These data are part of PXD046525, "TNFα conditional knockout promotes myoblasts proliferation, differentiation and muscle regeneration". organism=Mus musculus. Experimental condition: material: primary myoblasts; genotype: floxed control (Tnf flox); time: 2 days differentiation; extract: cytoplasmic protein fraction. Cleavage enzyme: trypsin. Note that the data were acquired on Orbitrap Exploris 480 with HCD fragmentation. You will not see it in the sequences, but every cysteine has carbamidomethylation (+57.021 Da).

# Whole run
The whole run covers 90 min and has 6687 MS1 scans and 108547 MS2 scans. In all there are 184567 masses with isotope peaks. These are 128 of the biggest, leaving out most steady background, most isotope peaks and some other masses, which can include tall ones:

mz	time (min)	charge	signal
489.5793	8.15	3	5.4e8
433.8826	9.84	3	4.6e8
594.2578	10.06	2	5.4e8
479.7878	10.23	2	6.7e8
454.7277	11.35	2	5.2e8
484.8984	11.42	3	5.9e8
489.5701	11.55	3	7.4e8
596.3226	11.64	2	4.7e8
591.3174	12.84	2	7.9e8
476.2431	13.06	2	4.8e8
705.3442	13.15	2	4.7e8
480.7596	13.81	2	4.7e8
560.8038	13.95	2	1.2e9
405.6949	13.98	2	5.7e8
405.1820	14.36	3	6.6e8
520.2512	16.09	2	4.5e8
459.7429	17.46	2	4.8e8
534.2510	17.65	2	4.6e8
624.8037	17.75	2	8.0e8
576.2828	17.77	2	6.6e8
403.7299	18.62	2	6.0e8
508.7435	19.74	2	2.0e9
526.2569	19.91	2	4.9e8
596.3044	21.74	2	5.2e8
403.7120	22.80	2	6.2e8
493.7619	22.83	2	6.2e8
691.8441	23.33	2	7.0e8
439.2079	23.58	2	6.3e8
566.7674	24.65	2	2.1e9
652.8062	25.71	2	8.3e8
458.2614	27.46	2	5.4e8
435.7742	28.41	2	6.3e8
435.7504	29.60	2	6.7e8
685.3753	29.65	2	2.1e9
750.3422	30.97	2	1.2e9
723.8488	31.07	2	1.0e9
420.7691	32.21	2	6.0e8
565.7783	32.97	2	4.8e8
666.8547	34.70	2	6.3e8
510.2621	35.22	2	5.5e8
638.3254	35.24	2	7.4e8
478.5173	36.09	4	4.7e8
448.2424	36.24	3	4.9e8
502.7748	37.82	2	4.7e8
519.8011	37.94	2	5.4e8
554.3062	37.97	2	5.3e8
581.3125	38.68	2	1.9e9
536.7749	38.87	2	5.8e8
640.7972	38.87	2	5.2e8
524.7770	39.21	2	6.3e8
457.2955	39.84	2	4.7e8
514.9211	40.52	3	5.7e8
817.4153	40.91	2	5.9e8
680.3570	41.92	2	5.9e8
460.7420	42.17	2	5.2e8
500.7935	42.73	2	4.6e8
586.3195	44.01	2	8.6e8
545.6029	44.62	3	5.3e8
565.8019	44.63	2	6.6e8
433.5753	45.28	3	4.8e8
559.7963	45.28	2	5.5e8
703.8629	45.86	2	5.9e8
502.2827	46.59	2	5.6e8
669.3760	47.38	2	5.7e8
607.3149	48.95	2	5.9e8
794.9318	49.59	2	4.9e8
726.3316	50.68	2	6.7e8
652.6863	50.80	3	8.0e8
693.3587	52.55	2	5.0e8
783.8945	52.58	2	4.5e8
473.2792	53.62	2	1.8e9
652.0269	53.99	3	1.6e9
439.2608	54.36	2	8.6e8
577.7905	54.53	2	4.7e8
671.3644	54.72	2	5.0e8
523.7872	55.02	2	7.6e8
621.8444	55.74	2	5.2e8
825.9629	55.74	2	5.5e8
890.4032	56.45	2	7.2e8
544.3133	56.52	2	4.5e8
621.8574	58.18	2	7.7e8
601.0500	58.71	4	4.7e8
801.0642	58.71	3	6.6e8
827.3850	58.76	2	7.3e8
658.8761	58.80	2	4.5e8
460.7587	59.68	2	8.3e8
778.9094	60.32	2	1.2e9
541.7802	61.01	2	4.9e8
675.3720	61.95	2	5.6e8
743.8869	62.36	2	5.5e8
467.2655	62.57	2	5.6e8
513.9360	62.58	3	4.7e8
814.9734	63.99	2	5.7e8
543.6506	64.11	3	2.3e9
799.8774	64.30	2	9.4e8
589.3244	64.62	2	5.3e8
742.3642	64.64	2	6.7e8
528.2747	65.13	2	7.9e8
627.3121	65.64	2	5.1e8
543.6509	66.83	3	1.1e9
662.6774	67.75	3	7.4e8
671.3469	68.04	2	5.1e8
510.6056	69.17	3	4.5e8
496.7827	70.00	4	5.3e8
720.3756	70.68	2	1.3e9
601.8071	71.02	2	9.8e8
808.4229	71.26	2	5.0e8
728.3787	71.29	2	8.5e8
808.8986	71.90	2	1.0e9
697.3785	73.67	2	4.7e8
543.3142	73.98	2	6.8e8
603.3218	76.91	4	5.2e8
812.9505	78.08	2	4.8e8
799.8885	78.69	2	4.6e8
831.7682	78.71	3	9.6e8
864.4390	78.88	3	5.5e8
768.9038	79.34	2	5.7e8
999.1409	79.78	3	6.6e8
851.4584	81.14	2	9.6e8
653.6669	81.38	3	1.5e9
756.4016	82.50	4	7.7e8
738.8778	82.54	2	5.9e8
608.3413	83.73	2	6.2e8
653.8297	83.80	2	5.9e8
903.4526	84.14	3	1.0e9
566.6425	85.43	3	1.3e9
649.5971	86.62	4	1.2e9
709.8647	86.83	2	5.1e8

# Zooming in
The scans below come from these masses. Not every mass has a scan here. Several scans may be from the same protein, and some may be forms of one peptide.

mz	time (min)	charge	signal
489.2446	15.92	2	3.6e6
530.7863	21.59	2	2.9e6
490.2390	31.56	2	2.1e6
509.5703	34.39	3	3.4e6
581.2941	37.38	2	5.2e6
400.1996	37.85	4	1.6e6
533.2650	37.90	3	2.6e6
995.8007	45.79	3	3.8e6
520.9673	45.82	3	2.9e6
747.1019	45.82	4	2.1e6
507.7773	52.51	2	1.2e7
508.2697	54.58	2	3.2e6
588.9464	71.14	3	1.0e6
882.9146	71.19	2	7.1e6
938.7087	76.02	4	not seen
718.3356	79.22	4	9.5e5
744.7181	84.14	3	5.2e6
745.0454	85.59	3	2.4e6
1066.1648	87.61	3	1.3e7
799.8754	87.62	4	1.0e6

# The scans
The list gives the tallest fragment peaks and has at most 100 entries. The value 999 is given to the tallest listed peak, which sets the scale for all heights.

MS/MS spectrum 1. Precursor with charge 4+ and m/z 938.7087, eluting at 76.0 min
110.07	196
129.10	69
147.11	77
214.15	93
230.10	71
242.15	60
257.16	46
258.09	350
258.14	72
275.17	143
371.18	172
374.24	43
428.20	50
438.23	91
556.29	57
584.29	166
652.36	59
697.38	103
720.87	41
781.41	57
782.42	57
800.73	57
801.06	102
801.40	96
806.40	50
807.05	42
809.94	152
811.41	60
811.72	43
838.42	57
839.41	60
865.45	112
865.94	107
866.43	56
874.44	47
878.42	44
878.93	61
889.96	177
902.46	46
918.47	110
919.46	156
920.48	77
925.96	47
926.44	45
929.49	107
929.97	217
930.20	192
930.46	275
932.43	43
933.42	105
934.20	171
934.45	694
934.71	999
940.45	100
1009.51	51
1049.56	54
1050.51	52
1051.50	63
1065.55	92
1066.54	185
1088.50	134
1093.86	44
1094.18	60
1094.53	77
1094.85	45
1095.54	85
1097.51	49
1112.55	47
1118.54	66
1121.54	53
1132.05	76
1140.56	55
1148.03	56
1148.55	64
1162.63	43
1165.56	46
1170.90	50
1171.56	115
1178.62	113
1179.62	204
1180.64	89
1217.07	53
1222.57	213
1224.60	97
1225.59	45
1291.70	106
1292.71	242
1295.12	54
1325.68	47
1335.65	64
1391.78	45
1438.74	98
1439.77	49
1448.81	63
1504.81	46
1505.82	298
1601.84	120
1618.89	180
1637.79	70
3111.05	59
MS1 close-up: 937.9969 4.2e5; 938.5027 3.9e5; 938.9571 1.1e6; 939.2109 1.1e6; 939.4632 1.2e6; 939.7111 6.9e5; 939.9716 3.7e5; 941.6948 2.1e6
Likeliest peptide: QISAHNLEASLGVHTYELAMNHLGDMTSEEVVQK
Probability: 90%
Other contenders: none close
Peak assignments: {"934.71": "precursor-NH3++++ 13C", "934.45": "precursor-NH3++++", "1222.57": "y(11)+", "110.07": "Imm-H", "934.20": "precursor-H2O++++", "919.46": "y(8)+", "275.17": "y(2)+", "1088.50": "y(19)-H2O++", "801.40": "y(7)-NH3+", "214.15": "a(2)+", "147.11": "y(1)+", "1132.05": "b(21)-NH3++", "258.14": "y(2)-NH3+", "129.10": "y(1)-H2O+", "1335.65": "y(12)+", "1051.50": "b(10)+", "242.15": "b(2)+", "1148.03": "y(20)++", "1140.56": "b(21)++", "1050.51": "y(9)+", "1009.51": "b(19)-NH3++", "1170.90": "y(32)+++", "806.40": "b(22)+++", "1097.51": "y(19)++", "925.96": "b(17)++", "1165.56": "y(10)+", "257.16": "y(2)-H2O+", "902.46": "y(8)-NH3+", "878.42": "y(32)++++", "1093.86": "b(30)+++", "374.24": "y(3)+", "720.87": "b(14)-NH3++"}

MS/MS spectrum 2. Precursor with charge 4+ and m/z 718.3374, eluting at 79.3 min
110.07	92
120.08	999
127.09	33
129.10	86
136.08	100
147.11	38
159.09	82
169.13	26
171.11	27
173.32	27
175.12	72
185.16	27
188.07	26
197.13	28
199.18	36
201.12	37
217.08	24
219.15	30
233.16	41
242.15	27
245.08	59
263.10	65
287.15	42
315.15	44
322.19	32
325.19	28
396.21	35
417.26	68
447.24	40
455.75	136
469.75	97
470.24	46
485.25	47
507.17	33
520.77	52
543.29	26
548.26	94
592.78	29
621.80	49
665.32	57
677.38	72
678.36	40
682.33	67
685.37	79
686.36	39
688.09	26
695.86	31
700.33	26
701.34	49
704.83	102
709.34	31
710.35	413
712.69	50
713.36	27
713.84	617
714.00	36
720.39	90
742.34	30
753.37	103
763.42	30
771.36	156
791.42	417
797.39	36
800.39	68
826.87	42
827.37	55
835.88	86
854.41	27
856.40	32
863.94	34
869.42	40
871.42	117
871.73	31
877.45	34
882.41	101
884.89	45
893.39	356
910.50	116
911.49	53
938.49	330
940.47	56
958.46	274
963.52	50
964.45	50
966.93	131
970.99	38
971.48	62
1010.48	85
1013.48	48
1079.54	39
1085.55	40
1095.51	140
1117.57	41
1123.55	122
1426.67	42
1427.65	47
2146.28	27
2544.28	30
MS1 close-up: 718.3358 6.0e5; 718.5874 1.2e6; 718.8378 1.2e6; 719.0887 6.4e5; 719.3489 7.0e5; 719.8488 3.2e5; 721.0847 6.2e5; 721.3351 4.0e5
Likeliest peptide: unidentified

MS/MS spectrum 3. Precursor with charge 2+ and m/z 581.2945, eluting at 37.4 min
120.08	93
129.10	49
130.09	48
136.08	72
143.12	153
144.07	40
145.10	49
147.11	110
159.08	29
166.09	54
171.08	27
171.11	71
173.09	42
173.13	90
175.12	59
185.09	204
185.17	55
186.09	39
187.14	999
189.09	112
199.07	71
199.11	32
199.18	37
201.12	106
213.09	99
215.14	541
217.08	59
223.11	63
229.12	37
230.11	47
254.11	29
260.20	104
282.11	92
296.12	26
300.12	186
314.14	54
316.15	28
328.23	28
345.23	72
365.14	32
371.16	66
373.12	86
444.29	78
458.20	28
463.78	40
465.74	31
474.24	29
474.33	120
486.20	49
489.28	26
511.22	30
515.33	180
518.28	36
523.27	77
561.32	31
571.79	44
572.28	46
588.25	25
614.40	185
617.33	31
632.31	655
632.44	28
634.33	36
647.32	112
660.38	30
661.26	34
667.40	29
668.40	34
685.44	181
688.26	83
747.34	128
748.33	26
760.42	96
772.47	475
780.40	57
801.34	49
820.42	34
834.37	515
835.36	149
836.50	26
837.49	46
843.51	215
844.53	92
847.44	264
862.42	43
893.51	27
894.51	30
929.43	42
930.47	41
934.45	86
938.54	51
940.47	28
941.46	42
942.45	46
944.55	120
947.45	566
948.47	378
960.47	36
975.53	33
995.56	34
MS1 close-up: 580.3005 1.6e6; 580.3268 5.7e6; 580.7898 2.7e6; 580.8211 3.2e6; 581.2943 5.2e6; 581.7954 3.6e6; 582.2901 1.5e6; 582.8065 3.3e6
Likeliest peptide: TLISDPCDIK
Probability: 99%
Other contenders: none close
Peak assignments: {"187.14": "a(2)+", "632.31": "y(5)+", "947.45": "y(8)+", "215.14": "b(2)+", "834.37": "y(7)+", "300.12": "int. SDP", "747.34": "y(6)+", "147.11": "y(1)+", "260.20": "y(2)+", "282.11": "int. SDP-H2O", "373.12": "int. DPC", "129.10": "y(1)-H2O+", "486.20": "int. PCDI", "130.09": "y(1)-NH3+", "572.28": "precursor-H2O++", "929.43": "y(8)-H2O+", "328.23": "b(3)+", "316.15": "int. ISD"}
Probable co-eluting peptide: DTTASAVAVGLR (2+), giving y(1)+ 175.12, b(2)+ 217.08, y(3)+ 345.23, y(4)+ 444.29, y(5)+ 515.33, y(6)+ 614.40, y(7)+ 685.44, y(8)+ 772.47, y(9)+ 843.51, y(10)+ 944.55

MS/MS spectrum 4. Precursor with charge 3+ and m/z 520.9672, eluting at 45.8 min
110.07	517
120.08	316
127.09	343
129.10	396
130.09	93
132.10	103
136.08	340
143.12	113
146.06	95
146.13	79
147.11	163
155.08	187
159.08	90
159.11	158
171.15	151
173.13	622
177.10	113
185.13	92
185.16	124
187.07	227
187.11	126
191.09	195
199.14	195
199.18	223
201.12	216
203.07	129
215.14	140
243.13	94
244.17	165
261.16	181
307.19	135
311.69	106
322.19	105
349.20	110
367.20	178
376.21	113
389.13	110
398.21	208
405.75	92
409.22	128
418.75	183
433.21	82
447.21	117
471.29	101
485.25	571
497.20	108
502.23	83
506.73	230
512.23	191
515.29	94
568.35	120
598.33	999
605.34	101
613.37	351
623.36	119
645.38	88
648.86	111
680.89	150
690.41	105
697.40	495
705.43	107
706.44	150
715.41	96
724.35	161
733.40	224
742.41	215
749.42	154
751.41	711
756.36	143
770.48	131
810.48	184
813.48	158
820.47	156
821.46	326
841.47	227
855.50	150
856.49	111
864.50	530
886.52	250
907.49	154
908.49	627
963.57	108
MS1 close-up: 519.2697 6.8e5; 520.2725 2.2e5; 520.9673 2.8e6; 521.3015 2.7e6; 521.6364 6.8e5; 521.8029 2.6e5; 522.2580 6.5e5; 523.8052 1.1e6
Likeliest peptide: SLAHITQLVLSHNK
Probability: 99%
Other contenders: none close
Peak assignments: {"598.33": "y(5)+", "751.41": "b(7)+", "173.13": "a(2)+", "485.25": "y(4)+", "864.50": "b(8)+", "110.07": "Imm-H", "697.40": "y(6)+", "129.10": "y(1)-H2O+", "733.40": "b(7)-H2O+", "201.12": "b(2)+", "398.21": "y(3)+", "810.48": "y(7)+", "261.16": "y(2)+", "367.20": "b(7)-H2O++", "244.17": "a(3)+", "147.11": "y(1)+", "680.89": "y(12)++", "215.14": "int. IT", "409.22": "b(4)+", "623.36": "b(6)+", "376.21": "b(7)++", "349.20": "y(6)++", "963.57": "b(9)+", "322.19": "int. LAH", "605.34": "b(6)-H2O+", "515.29": "precursor-NH3+++", "130.09": "y(1)-NH3+", "185.13": "int. LA", "405.75": "y(7)++", "645.38": "y(11)++"}

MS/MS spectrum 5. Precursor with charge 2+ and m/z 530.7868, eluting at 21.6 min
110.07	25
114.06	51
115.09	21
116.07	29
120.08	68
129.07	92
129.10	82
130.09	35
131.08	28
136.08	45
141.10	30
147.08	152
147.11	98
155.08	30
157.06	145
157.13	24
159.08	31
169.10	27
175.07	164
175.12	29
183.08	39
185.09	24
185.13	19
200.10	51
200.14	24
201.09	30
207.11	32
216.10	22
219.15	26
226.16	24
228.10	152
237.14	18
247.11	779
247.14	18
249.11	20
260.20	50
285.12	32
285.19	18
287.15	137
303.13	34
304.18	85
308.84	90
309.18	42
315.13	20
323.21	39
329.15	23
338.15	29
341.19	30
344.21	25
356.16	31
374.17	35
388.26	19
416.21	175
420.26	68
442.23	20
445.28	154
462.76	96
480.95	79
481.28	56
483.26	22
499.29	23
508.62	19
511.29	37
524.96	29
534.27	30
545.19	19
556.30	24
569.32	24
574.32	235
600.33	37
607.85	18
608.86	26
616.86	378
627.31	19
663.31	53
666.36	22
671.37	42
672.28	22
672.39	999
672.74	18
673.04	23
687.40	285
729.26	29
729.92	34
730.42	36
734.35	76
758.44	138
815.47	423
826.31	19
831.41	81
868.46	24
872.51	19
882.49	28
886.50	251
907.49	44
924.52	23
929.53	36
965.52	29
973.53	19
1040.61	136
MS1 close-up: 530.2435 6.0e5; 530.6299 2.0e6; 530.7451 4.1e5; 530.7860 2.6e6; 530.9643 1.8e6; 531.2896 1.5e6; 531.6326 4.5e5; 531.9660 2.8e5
Likeliest peptide: SSAGALEGQLK
Probability: 99%
Other contenders: none close
Peak assignments: {"815.47": "y(8)+", "687.40": "y(6)+", "886.50": "y(9)+", "574.32": "y(5)+", "175.07": "b(2)+", "445.28": "y(4)+", "228.10": "b(3)-H2O+", "147.08": "a(2)+", "157.06": "b(2)-H2O+", "758.44": "y(7)+", "147.11": "y(1)+", "129.10": "y(1)-H2O+", "200.10": "int. AGA", "260.20": "y(2)+", "130.09": "y(1)-NH3+", "374.17": "b(5)+", "303.13": "b(4)+", "285.12": "b(4)-H2O+", "356.16": "b(5)-H2O+", "344.21": "y(6)++", "556.30": "y(5)-H2O+", "216.10": "int. SAG", "315.13": "int. EGQ", "973.53": "y(10)+", "388.26": "y(3)+"}

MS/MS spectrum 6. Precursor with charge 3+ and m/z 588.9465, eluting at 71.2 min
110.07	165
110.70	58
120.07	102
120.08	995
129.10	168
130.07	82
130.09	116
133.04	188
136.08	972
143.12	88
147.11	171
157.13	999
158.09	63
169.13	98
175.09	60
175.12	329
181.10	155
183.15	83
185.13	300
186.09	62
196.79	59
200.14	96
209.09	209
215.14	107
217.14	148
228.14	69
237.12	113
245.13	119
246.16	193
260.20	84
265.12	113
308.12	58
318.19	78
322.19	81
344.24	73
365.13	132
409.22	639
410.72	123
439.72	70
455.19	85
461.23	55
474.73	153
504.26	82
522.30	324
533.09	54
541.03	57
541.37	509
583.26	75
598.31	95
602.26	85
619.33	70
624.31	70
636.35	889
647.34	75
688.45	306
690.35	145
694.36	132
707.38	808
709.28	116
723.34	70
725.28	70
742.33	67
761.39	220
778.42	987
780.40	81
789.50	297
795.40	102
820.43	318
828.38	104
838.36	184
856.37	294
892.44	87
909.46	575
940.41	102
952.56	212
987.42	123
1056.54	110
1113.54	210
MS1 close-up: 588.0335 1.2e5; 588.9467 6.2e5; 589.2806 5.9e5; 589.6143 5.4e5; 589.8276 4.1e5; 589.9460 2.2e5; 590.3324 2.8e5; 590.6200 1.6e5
Likeliest peptide: ALSGYCGFMAANLYAR
Probability: 99%
Other contenders: none close
Peak assignments: {"157.13": "a(2)+", "120.08": "Imm-F", "778.42": "y(7)+", "136.08": "Imm-Y", "636.35": "y(5)+", "707.38": "y(6)+", "409.22": "y(3)+", "909.46": "y(8)+", "175.12": "y(1)+", "522.30": "y(4)+", "185.13": "b(2)+", "856.37": "b(8)+", "761.39": "y(7)-NH3+", "1113.54": "y(10)+", "246.16": "y(2)+", "133.04": "Imm-C(cam)", "838.36": "b(8)-H2O+", "690.35": "y(6)-NH3+", "365.13": "int. CGF", "987.42": "b(9)+", "1056.54": "y(9)+", "200.14": "int. NL-CO", "892.44": "y(8)-NH3+", "619.33": "y(5)-NH3+", "228.14": "int. NL", "158.09": "y(1)-NH3+", "186.09": "int. AN", "308.12": "int. SGY"}

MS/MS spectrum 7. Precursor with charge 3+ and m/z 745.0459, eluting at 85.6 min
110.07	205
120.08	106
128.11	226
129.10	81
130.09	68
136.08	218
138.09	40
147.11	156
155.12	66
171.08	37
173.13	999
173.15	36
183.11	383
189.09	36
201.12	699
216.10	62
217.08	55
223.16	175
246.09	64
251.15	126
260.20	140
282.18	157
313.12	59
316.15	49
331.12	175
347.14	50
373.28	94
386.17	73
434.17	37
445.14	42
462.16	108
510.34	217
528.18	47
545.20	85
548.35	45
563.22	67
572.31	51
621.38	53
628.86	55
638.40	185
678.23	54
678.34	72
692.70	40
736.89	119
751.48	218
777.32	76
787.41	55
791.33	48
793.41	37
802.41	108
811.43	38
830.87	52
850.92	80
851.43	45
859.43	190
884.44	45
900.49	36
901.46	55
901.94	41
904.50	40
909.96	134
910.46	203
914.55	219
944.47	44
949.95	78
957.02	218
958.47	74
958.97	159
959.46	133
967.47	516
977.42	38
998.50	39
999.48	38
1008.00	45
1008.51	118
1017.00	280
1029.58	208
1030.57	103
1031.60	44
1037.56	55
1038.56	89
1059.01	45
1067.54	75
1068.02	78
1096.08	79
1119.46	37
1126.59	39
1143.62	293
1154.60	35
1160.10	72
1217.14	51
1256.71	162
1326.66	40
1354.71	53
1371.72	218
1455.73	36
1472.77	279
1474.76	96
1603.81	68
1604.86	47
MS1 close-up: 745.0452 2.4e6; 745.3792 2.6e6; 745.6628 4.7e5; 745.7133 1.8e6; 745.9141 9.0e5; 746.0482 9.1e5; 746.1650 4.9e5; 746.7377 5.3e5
Likeliest peptide: VTVN[Deamidated]TNMTDLNDYLQHILK
Probability: 98%
Other contenders: none close
Peak assignments: {"173.13": "a(2)+", "201.12": "b(2)+", "967.47": "y(16)++", "183.11": "b(2)-H2O+", "1143.62": "y(9)+", "1017.00": "y(17)++", "1472.77": "y(12)+", "914.55": "y(7)+", "1371.72": "y(11)+", "136.08": "Imm-Y", "751.48": "y(6)+", "510.34": "y(4)+", "1029.58": "y(8)+", "110.07": "Imm-H", "910.46": "y(15)++ 13C", "859.43": "y(14)++", "638.40": "y(5)+", "331.12": "int. N[Deamidated]TN", "223.16": "int. HI-CO", "1256.71": "y(10)+", "958.97": "y(16)-NH3++", "282.18": "b(3)-H2O+", "147.11": "y(1)+", "260.20": "y(2)+", "909.96": "y(15)++", "251.15": "int. HI", "736.89": "y(12)++", "1008.51": "y(17)-NH3++", "802.41": "y(13)++", "373.28": "y(3)+", "129.10": "y(1)-H2O+", "850.92": "y(14)-NH3++", "1067.54": "y(18)++", "958.47": "y(16)-H2O++", "678.34": "y(17)+++", "1603.81": "y(13)+", "130.09": "y(1)-NH3+", "246.09": "int. NM", "216.10": "int. TN", "313.12": "int. N[Deamidated]TN-H2O", "901.46": "y(15)-NH3++", "628.86": "y(10)++", "217.08": "int. N[Deamidated]T", "621.38": "y(5)-NH3+", "1354.71": "y(11)-NH3+", "572.31": "y(9)++", "347.14": "int. TNM", "316.15": "int. TVN[Deamidated]", "1059.01": "y(18)-NH3++", "1008.00": "y(17)-H2O++", "1126.59": "y(9)-NH3+", "977.42": "b(9)+", "793.41": "y(13)-H2O++", "189.09": "int. N[Deamidated]T-CO", "1455.73": "y(12)-NH3+"}

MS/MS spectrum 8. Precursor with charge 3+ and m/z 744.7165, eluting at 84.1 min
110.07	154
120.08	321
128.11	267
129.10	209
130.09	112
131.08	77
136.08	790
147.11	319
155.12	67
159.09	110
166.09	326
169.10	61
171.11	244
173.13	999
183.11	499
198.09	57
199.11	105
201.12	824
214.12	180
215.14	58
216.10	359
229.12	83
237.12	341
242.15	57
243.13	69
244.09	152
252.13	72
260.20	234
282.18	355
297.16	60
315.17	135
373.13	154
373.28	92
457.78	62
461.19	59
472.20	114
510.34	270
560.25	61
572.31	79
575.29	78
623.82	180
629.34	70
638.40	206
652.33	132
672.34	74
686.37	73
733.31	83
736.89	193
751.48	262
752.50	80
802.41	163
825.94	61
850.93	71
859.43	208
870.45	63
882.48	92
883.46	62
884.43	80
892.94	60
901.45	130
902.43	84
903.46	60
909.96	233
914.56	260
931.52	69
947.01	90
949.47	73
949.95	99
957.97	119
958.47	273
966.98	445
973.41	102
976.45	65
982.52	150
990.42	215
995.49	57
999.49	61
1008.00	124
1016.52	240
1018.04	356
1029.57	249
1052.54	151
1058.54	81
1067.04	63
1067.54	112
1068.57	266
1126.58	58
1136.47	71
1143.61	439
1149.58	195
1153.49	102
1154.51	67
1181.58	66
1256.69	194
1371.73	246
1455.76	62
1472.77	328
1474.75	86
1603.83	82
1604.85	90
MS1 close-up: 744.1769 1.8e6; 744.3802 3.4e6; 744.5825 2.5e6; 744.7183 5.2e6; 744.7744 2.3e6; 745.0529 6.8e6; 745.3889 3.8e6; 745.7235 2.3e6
Relative to scan 7, the neutral mass is about 0.99 Da lighter. The peaks in common include that scan's y(10)+, y(11)+, y(12)+, y(12)++, y(13)+, y(13)++, y(14)++ and y(15)++. Moved by the same mass, divided by the ion's charge: scan 7's b(9)+ to 976.45, y(16)++ to 966.98, y(17)++ to 1016.52, y(18)++ to 1067.04.
Likeliest peptide: VTVNTNMTDLNDYLQHILK
Probability: 99%
Other contenders: none close
Peak assignments: {"173.13": "a(2)+", "201.12": "b(2)+", "136.08": "Imm-Y", "183.11": "b(2)-H2O+", "966.98": "y(16)++", "1143.61": "y(9)+", "216.10": "int. NT", "282.18": "b(3)-H2O+", "1472.77": "y(12)+", "147.11": "y(1)+", "958.47": "y(16)-NH3++", "510.34": "y(4)+", "751.48": "y(6)+", "914.56": "y(7)+", "1029.57": "y(8)+", "1371.73": "y(11)+", "1016.52": "y(17)++", "260.20": "y(2)+", "909.96": "y(15)++", "129.10": "y(1)-H2O+", "859.43": "y(14)++", "638.40": "y(5)+", "1256.69": "y(10)+", "736.89": "y(12)++", "214.12": "int. VN", "802.41": "y(13)++", "110.07": "Imm-H", "315.17": "int. TVN", "901.45": "y(15)-NH3++", "1008.00": "y(17)-NH3++", "957.97": "y(16)-H2O++", "1067.54": "y(18)++ 13C", "130.09": "y(1)-NH3+", "373.28": "y(3)+", "229.12": "int. DL", "1603.83": "y(13)+", "572.31": "y(9)++", "686.37": "y(11)++", "850.93": "y(14)-NH3++", "976.45": "b(9)+", "1067.04": "y(18)++", "457.78": "y(7)++", "1455.76": "y(12)-NH3+", "297.16": "int. TVN-H2O", "461.19": "int. NTNM", "1126.58": "y(9)-NH3+", "198.09": "int. NT-H2O", "242.15": "int. LQ"}

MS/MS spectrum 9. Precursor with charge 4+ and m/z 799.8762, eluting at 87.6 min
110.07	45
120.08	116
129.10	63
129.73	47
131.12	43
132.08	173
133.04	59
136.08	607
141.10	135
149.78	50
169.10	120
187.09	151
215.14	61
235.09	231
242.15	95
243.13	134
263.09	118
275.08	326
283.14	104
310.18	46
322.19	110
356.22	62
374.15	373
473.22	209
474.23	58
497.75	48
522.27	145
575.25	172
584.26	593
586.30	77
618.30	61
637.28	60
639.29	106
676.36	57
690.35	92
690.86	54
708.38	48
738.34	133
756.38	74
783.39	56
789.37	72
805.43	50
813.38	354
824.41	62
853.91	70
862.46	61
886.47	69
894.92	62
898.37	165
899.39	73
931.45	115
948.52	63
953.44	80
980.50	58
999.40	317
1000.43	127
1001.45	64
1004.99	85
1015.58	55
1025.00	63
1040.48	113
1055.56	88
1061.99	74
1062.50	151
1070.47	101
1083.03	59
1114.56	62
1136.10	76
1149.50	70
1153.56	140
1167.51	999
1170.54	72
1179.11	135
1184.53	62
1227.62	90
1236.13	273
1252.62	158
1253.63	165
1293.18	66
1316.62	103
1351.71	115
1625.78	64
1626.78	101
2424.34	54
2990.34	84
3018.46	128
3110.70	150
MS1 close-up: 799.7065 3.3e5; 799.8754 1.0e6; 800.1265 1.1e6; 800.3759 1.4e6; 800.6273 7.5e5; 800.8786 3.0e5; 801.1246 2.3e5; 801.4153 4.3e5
Likeliest peptide: NCVVLSDIHIDIMDYIQPATCTDAEFR
Probability: 99%
Other contenders: none close
Peak assignments: {"1167.51": "y(10)+", "136.08": "Imm-Y", "584.26": "y(10)++", "374.15": "b(3)+", "813.38": "b(14)++", "275.08": "b(2)+", "999.40": "y(8)+", "473.22": "b(4)+", "575.25": "y(10)-H2O++", "898.37": "y(7)+", "522.27": "y(4)+", "141.10": "int. PA-CO", "738.34": "y(6)+", "169.10": "int. PA", "120.08": "Imm-F", "322.19": "y(2)+", "639.29": "y(11)-H2O++", "1070.47": "y(9)+", "1626.78": "b(14)+ 13C", "242.15": "int. IQ", "690.35": "b(12)++", "586.30": "b(5)+", "1149.50": "y(10)-H2O+", "1625.78": "b(14)+", "894.92": "b(15)++", "637.28": "y(5)+", "133.04": "Imm-C(cam)", "110.07": "Imm-H"}

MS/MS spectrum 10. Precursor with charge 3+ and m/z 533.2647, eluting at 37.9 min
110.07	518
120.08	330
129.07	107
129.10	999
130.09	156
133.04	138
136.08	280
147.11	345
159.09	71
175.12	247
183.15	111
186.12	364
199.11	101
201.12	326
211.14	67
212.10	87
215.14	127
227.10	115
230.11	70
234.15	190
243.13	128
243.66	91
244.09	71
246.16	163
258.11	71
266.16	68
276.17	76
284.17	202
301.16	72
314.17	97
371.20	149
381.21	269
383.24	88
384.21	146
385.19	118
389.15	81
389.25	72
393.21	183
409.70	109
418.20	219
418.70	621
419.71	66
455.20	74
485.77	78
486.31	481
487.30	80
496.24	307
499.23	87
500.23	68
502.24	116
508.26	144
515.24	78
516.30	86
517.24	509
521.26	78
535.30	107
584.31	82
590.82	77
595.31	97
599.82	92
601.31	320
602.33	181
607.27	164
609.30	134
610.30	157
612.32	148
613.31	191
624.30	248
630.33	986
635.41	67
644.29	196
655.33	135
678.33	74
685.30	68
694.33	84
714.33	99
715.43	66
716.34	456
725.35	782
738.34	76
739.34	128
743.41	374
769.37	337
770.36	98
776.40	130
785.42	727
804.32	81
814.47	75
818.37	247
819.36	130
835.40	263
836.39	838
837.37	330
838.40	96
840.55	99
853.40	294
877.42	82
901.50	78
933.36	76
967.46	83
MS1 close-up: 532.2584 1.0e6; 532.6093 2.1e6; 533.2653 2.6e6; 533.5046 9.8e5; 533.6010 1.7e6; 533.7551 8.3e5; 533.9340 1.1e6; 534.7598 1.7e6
Likeliest peptide: LEHQFNIDSMVHK
Probability: 99%
Other contenders: none close
Peak assignments: {"129.10": "y(1)-H2O+", "110.07": "Imm-H", "716.34": "y(6)+", "147.11": "y(1)+", "769.37": "b(6)+", "120.08": "Imm-F", "601.31": "y(5)+", "284.17": "y(2)+", "130.09": "y(1)-NH3+", "508.26": "b(4)+", "655.33": "b(5)+", "243.13": "b(2)+", "215.14": "a(2)+", "385.19": "b(6)++", "383.24": "y(3)+", "499.23": "b(8)++", "678.33": "y(11)++", "301.16": "y(5)++", "266.16": "y(2)-H2O+"}

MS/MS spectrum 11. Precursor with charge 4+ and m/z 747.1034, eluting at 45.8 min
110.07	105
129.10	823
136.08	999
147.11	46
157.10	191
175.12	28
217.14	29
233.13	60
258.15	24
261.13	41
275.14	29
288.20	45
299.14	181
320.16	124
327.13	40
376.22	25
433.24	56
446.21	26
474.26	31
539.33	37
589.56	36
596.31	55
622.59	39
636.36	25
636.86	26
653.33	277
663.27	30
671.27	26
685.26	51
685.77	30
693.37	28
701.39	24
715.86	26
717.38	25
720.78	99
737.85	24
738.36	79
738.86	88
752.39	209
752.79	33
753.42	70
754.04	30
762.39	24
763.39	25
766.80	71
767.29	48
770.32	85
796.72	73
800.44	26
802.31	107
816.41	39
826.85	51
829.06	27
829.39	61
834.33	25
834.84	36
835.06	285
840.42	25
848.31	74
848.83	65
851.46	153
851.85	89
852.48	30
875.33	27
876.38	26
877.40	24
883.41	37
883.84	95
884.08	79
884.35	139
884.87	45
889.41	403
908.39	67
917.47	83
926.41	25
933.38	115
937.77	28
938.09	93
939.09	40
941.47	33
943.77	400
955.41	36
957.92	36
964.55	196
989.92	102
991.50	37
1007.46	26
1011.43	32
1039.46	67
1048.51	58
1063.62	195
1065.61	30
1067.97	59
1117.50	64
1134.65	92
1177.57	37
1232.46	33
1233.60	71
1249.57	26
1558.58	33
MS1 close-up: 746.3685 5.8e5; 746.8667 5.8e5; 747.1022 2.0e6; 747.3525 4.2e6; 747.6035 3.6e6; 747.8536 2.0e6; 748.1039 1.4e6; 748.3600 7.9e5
Likeliest peptide: GVYYDENCDRDNVNHAVLVVGYGTQK
Probability: 99%
Other contenders: none close
Peak assignments: {"136.08": "Imm-Y", "129.10": "a(2)+", "889.41": "y(23)+++", "943.77": "y(24)+++", "835.06": "y(22)+++", "653.33": "y(6)+", "752.39": "y(7)+", "964.55": "y(9)+", "1063.62": "y(10)+", "157.10": "b(2)+", "299.14": "int. YY-CO", "851.46": "y(8)+", "320.16": "b(3)+", "110.07": "Imm-H", "1134.65": "y(11)+", "796.72": "y(21)+++", "1117.50": "b(19)++", "1067.97": "b(18)++", "433.24": "y(4)+", "596.31": "y(5)+", "685.26": "b(11)-H2O++", "147.11": "y(1)+", "327.13": "int. YY", "1011.43": "b(17)++", "474.26": "y(9)-NH3++", "636.86": "y(12)++ 13C", "376.22": "y(3)+", "636.36": "y(12)++", "258.15": "y(2)-NH3+"}
Probable co-eluting peptide: M[Oxidation]LGQMTDQVADLR (2+), giving y(1)+ 175.12, b(2)+ 261.13, y(2)+ 288.20, b(4)+ 446.21, y(6)+ 701.39, y(8)+ 917.47, y(9)+ 1048.51, y(11)+ 1233.60

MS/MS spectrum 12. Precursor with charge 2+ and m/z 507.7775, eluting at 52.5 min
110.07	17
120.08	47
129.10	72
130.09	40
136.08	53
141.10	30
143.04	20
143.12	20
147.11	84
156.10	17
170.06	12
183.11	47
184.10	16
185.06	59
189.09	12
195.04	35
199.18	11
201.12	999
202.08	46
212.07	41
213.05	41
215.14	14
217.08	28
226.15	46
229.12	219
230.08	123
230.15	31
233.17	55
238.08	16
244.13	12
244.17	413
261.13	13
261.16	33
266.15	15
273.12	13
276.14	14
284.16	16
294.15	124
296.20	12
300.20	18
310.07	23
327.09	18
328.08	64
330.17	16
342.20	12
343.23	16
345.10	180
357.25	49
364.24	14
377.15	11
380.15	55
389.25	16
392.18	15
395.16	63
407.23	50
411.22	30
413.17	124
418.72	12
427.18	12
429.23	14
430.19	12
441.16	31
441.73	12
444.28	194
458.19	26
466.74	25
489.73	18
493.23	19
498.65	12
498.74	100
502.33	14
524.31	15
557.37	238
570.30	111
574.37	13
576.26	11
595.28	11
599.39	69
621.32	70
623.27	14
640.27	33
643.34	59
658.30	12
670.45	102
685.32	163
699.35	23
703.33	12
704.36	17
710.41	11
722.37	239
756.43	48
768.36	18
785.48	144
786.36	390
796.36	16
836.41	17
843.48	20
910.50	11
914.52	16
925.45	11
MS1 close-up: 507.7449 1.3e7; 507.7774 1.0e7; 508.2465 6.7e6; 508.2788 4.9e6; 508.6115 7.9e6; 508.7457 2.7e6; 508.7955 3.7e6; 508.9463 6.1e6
Likeliest peptide: DNDLISLPK
Probability: 99%
Other contenders: none close
Peak assignments: {"244.17": "y(2)+", "557.37": "y(5)+", "444.28": "y(4)+", "345.10": "b(3)+", "785.48": "y(7)+", "230.08": "b(2)+", "670.45": "y(6)+", "147.11": "y(1)+", "129.10": "y(1)-H2O+", "328.08": "b(3)-NH3+", "357.25": "y(3)+", "202.08": "a(2)+", "226.15": "y(2)-H2O+", "213.05": "b(2)-NH3+", "212.07": "b(2)-H2O+", "130.09": "y(1)-NH3+", "441.16": "b(4)-NH3+", "458.19": "b(4)+", "327.09": "b(3)-H2O+", "429.23": "int. DLIS", "430.19": "a(4)+", "342.20": "int. DLI", "658.30": "b(6)+"}

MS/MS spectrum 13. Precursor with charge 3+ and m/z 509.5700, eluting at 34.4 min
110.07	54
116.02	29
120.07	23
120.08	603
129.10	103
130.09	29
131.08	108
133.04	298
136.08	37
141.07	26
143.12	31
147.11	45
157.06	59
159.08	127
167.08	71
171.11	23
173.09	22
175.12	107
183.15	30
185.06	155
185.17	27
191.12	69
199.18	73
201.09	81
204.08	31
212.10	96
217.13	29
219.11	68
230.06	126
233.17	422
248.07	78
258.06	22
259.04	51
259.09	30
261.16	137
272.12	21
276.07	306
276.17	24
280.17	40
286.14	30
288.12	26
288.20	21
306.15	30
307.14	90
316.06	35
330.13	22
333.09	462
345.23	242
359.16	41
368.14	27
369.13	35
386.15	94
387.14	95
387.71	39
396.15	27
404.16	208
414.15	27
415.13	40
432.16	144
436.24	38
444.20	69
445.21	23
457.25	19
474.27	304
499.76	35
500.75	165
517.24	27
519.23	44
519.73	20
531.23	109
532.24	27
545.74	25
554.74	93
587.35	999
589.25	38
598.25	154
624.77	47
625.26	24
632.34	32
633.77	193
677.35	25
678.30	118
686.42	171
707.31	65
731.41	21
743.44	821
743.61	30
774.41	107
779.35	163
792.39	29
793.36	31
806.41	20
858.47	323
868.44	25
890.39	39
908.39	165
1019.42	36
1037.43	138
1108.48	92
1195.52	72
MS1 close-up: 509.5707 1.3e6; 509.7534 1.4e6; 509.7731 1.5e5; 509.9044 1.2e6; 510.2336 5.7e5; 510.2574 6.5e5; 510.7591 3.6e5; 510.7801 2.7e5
Likeliest peptide: LFASAEETFSHCK
Probability: 99%
Other contenders: none close
Peak assignments: {"120.08": "Imm-F", "233.17": "a(2)+", "133.04": "Imm-C(cam)", "633.77": "y(11)++", "908.39": "y(7)+", "779.35": "y(6)+", "598.25": "y(10)++", "1037.43": "y(8)+", "261.16": "b(2)+", "678.30": "y(5)+", "531.23": "y(4)+", "129.10": "y(1)-H2O+", "554.74": "y(9)++", "1108.48": "y(9)+", "307.14": "y(2)+", "1195.52": "y(10)+", "444.20": "y(3)+", "707.31": "y(12)++", "110.07": "Imm-H", "624.77": "y(11)-H2O++", "147.11": "y(1)+", "890.39": "y(7)-H2O+", "589.25": "y(10)-H2O++", "1019.42": "y(8)-H2O+", "306.15": "int. FAS", "130.09": "y(1)-NH3+", "288.12": "int. SAE", "545.74": "y(9)-H2O++", "625.26": "y(11)-NH3++", "330.13": "int. AEE"}

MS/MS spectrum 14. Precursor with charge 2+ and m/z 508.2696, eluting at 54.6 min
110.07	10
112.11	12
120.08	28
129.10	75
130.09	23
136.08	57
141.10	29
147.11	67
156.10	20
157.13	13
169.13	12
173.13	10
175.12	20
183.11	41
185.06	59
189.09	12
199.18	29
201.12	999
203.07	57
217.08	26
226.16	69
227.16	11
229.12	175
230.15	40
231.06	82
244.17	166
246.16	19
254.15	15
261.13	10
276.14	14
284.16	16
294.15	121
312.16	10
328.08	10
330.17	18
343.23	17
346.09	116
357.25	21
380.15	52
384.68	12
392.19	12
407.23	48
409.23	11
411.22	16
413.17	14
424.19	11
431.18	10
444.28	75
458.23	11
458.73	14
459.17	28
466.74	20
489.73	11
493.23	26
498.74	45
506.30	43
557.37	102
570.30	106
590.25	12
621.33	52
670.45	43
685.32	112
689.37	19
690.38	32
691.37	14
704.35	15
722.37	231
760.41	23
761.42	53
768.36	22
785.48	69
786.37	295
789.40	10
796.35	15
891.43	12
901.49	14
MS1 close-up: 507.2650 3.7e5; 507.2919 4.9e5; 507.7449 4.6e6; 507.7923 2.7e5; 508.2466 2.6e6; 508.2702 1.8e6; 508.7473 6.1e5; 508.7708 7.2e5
Compared with scan 12, this peptide measures about 0.98 Da heavier. Recurring here: scan 12's y(1)+, y(2)+, y(3)+, y(4)+, y(5)+, y(6)+ and y(7)+. Shifted by that mass: scan 12's b(2)+ to 231.06, b(3)+ to 346.09, b(4)+ to 459.17.
Likeliest peptide: DN[Deamidated]DLISLPK
Probability: 98%
Other contenders: none close
Peak assignments: {"244.17": "y(2)+", "346.09": "b(3)+", "557.37": "y(5)+", "231.06": "b(2)+", "444.28": "y(4)+", "129.10": "y(1)-H2O+", "785.48": "y(7)+", "226.16": "y(2)-H2O+", "147.11": "y(1)+", "203.07": "a(2)+", "670.45": "y(6)+", "459.17": "b(4)+", "130.09": "y(1)-NH3+", "357.25": "y(3)+", "431.18": "a(4)+", "328.08": "b(3)-H2O+"}

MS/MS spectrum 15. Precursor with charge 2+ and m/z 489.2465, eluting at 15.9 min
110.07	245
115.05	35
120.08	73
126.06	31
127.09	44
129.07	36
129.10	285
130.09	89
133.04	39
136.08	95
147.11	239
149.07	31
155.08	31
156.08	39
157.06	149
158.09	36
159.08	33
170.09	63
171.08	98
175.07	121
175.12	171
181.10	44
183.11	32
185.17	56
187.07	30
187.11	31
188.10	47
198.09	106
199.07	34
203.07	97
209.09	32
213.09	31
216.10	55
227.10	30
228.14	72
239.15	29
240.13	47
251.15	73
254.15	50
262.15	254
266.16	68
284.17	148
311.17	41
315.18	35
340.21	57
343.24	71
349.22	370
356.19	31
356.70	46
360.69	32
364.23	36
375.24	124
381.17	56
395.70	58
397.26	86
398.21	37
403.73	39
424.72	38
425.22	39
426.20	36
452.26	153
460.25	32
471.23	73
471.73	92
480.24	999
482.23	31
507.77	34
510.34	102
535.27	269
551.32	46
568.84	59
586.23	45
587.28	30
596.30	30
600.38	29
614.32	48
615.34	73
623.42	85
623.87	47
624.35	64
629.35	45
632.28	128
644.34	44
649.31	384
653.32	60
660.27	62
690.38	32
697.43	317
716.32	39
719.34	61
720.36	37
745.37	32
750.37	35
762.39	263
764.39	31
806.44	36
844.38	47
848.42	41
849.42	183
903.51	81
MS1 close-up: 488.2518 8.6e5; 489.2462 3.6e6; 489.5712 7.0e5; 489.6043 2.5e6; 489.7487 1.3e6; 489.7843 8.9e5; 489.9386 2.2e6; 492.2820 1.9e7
Likeliest peptide: QSLNCLSR
Probability: 99%
Other contenders: none close
Peak assignments: {"480.24": "precursor-H2O++", "649.31": "y(5)+", "535.27": "y(4)+", "762.39": "y(6)+", "262.15": "y(2)+", "849.42": "y(7)+", "175.12": "y(1)+", "632.28": "y(5)-NH3+", "375.24": "y(3)+", "198.09": "b(2)-H2O+", "216.10": "b(2)+", "188.10": "a(2)+", "586.23": "b(5)-NH3+", "311.17": "b(3)-H2O+", "425.22": "y(7)++", "133.04": "Imm-C(cam)", "426.20": "b(4)-NH3+", "158.09": "y(1)-NH3+", "199.07": "b(2)-NH3+", "745.37": "y(6)-NH3+"}
Probable co-eluting peptide: SDQKQEQLLLHK (3+), giving y(1)+ 147.11, b(2)+ 203.07, y(2)+ 284.17, y(3)+ 397.26, y(4)+ 510.34, b(5)+ 587.28, y(5)+ 623.42, b(6)+ 716.32, b(7)+ 844.38

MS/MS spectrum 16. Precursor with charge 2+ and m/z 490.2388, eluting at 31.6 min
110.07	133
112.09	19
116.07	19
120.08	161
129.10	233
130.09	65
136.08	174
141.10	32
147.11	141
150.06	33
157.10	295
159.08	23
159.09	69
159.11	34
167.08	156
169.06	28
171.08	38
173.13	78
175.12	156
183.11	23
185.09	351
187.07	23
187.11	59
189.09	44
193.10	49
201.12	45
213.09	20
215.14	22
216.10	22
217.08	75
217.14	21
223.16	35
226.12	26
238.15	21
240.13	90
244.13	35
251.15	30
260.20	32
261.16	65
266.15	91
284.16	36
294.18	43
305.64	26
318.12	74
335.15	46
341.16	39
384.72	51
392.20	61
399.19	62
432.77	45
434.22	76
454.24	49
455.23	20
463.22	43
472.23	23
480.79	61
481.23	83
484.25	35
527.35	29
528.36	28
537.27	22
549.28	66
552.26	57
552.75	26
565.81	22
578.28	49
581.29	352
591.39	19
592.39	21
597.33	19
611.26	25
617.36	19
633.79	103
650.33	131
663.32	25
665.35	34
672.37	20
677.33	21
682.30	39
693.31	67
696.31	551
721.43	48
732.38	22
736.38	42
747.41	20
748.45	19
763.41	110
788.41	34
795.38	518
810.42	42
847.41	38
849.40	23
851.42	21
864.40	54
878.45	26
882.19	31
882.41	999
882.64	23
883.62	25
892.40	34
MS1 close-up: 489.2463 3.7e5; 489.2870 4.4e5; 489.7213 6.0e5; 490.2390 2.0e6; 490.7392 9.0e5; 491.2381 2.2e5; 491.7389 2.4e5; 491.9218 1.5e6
Likeliest peptide: PSVDFVCR
Probability: 99%
Other contenders: none close
Peak assignments: {"882.41": "y(7)+", "696.31": "y(5)+", "795.38": "y(6)+", "581.29": "y(4)+", "185.09": "b(2)+", "157.10": "a(2)+", "120.08": "Imm-F", "167.08": "b(2)-H2O+", "175.12": "y(1)+", "266.15": "b(3)-H2O+", "481.23": "precursor-H2O++", "434.22": "y(3)+", "318.12": "y(2)-NH3+", "399.19": "b(4)+", "187.11": "int. SV", "864.40": "y(7)-H2O+", "335.15": "y(2)+", "284.16": "b(3)+", "159.11": "int. SV-CO", "112.09": "Imm-R-NH3"}

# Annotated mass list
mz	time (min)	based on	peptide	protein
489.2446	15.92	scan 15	QSLNCLSR	Lancl1
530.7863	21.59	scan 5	SSAGALEGQLK	Ctsk
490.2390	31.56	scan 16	PSVDFVCR	Lancl1
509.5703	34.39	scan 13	LFASAEETFSHCK	Prmt3
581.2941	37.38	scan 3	TLISDPCDIK	Prmt3
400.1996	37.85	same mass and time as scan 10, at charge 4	LEHQFNIDSMVHK	Prmt3
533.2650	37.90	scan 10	LEHQFNIDSMVHK	Prmt3
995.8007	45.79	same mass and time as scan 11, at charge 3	GVYYDENCDRDNVNHAVLVVGYGTQK	Ctsk
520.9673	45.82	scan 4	SLAHITQLVLSHNK	Rsu1
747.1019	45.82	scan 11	GVYYDENCDRDNVNHAVLVVGYGTQK	Ctsk
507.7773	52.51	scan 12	DNDLISLPK	Rsu1
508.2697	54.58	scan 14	DN[Deamidated]DLISLPK	Rsu1
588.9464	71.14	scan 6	ALSGYCGFMAANLYAR	Copb1
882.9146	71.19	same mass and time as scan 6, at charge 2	ALSGYCGFMAANLYAR	Copb1
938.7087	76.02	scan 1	QISAHNLEASLGVHTYELAMNHLGDMTSEEVVQK	Ctsk
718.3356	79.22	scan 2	unassigned	-
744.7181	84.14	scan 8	VTVNTNMTDLNDYLQHILK	Copb1
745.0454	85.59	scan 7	VTVN[Deamidated]TNMTDLNDYLQHILK	Copb1
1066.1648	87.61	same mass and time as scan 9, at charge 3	NCVVLSDIHIDIMDYIQPATCTDAEFR	Copb1
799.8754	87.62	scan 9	NCVVLSDIHIDIMDYIQPATCTDAEFR	Copb1

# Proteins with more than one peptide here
- Scans 1, 5 and 11: 3 peptides of Cathepsin K (Ctsk, P55097). These scans cover residues 56-89, 143-153 and 262-287 of its 329 residues.
- Scans 3, 10 and 13: 3 peptides of Protein arginine N-methyltransferase 3 (Prmt3, Q922H1). These scans cover residues 54-79 and 408-417 of its 528 residues.
- Scans 4, 12 and 14: 2 peptides of Ras suppressor protein 1 (Rsu1, Q01730). These scans cover residues 38-51 and 166-174 of its 277 residues.
- Scans 6, 7, 8 and 9: 3 peptides of Coatomer subunit beta (Copb1, Q9JIF7). These scans cover residues 815-841, 853-871 and 883-898 of its 953 residues.
- Scans 15 and 16: 2 peptides of Glutathione S-transferase LANCL1 (Lancl1, O89112). These scans cover residues 94-101 and 246-253 of its 399 residues.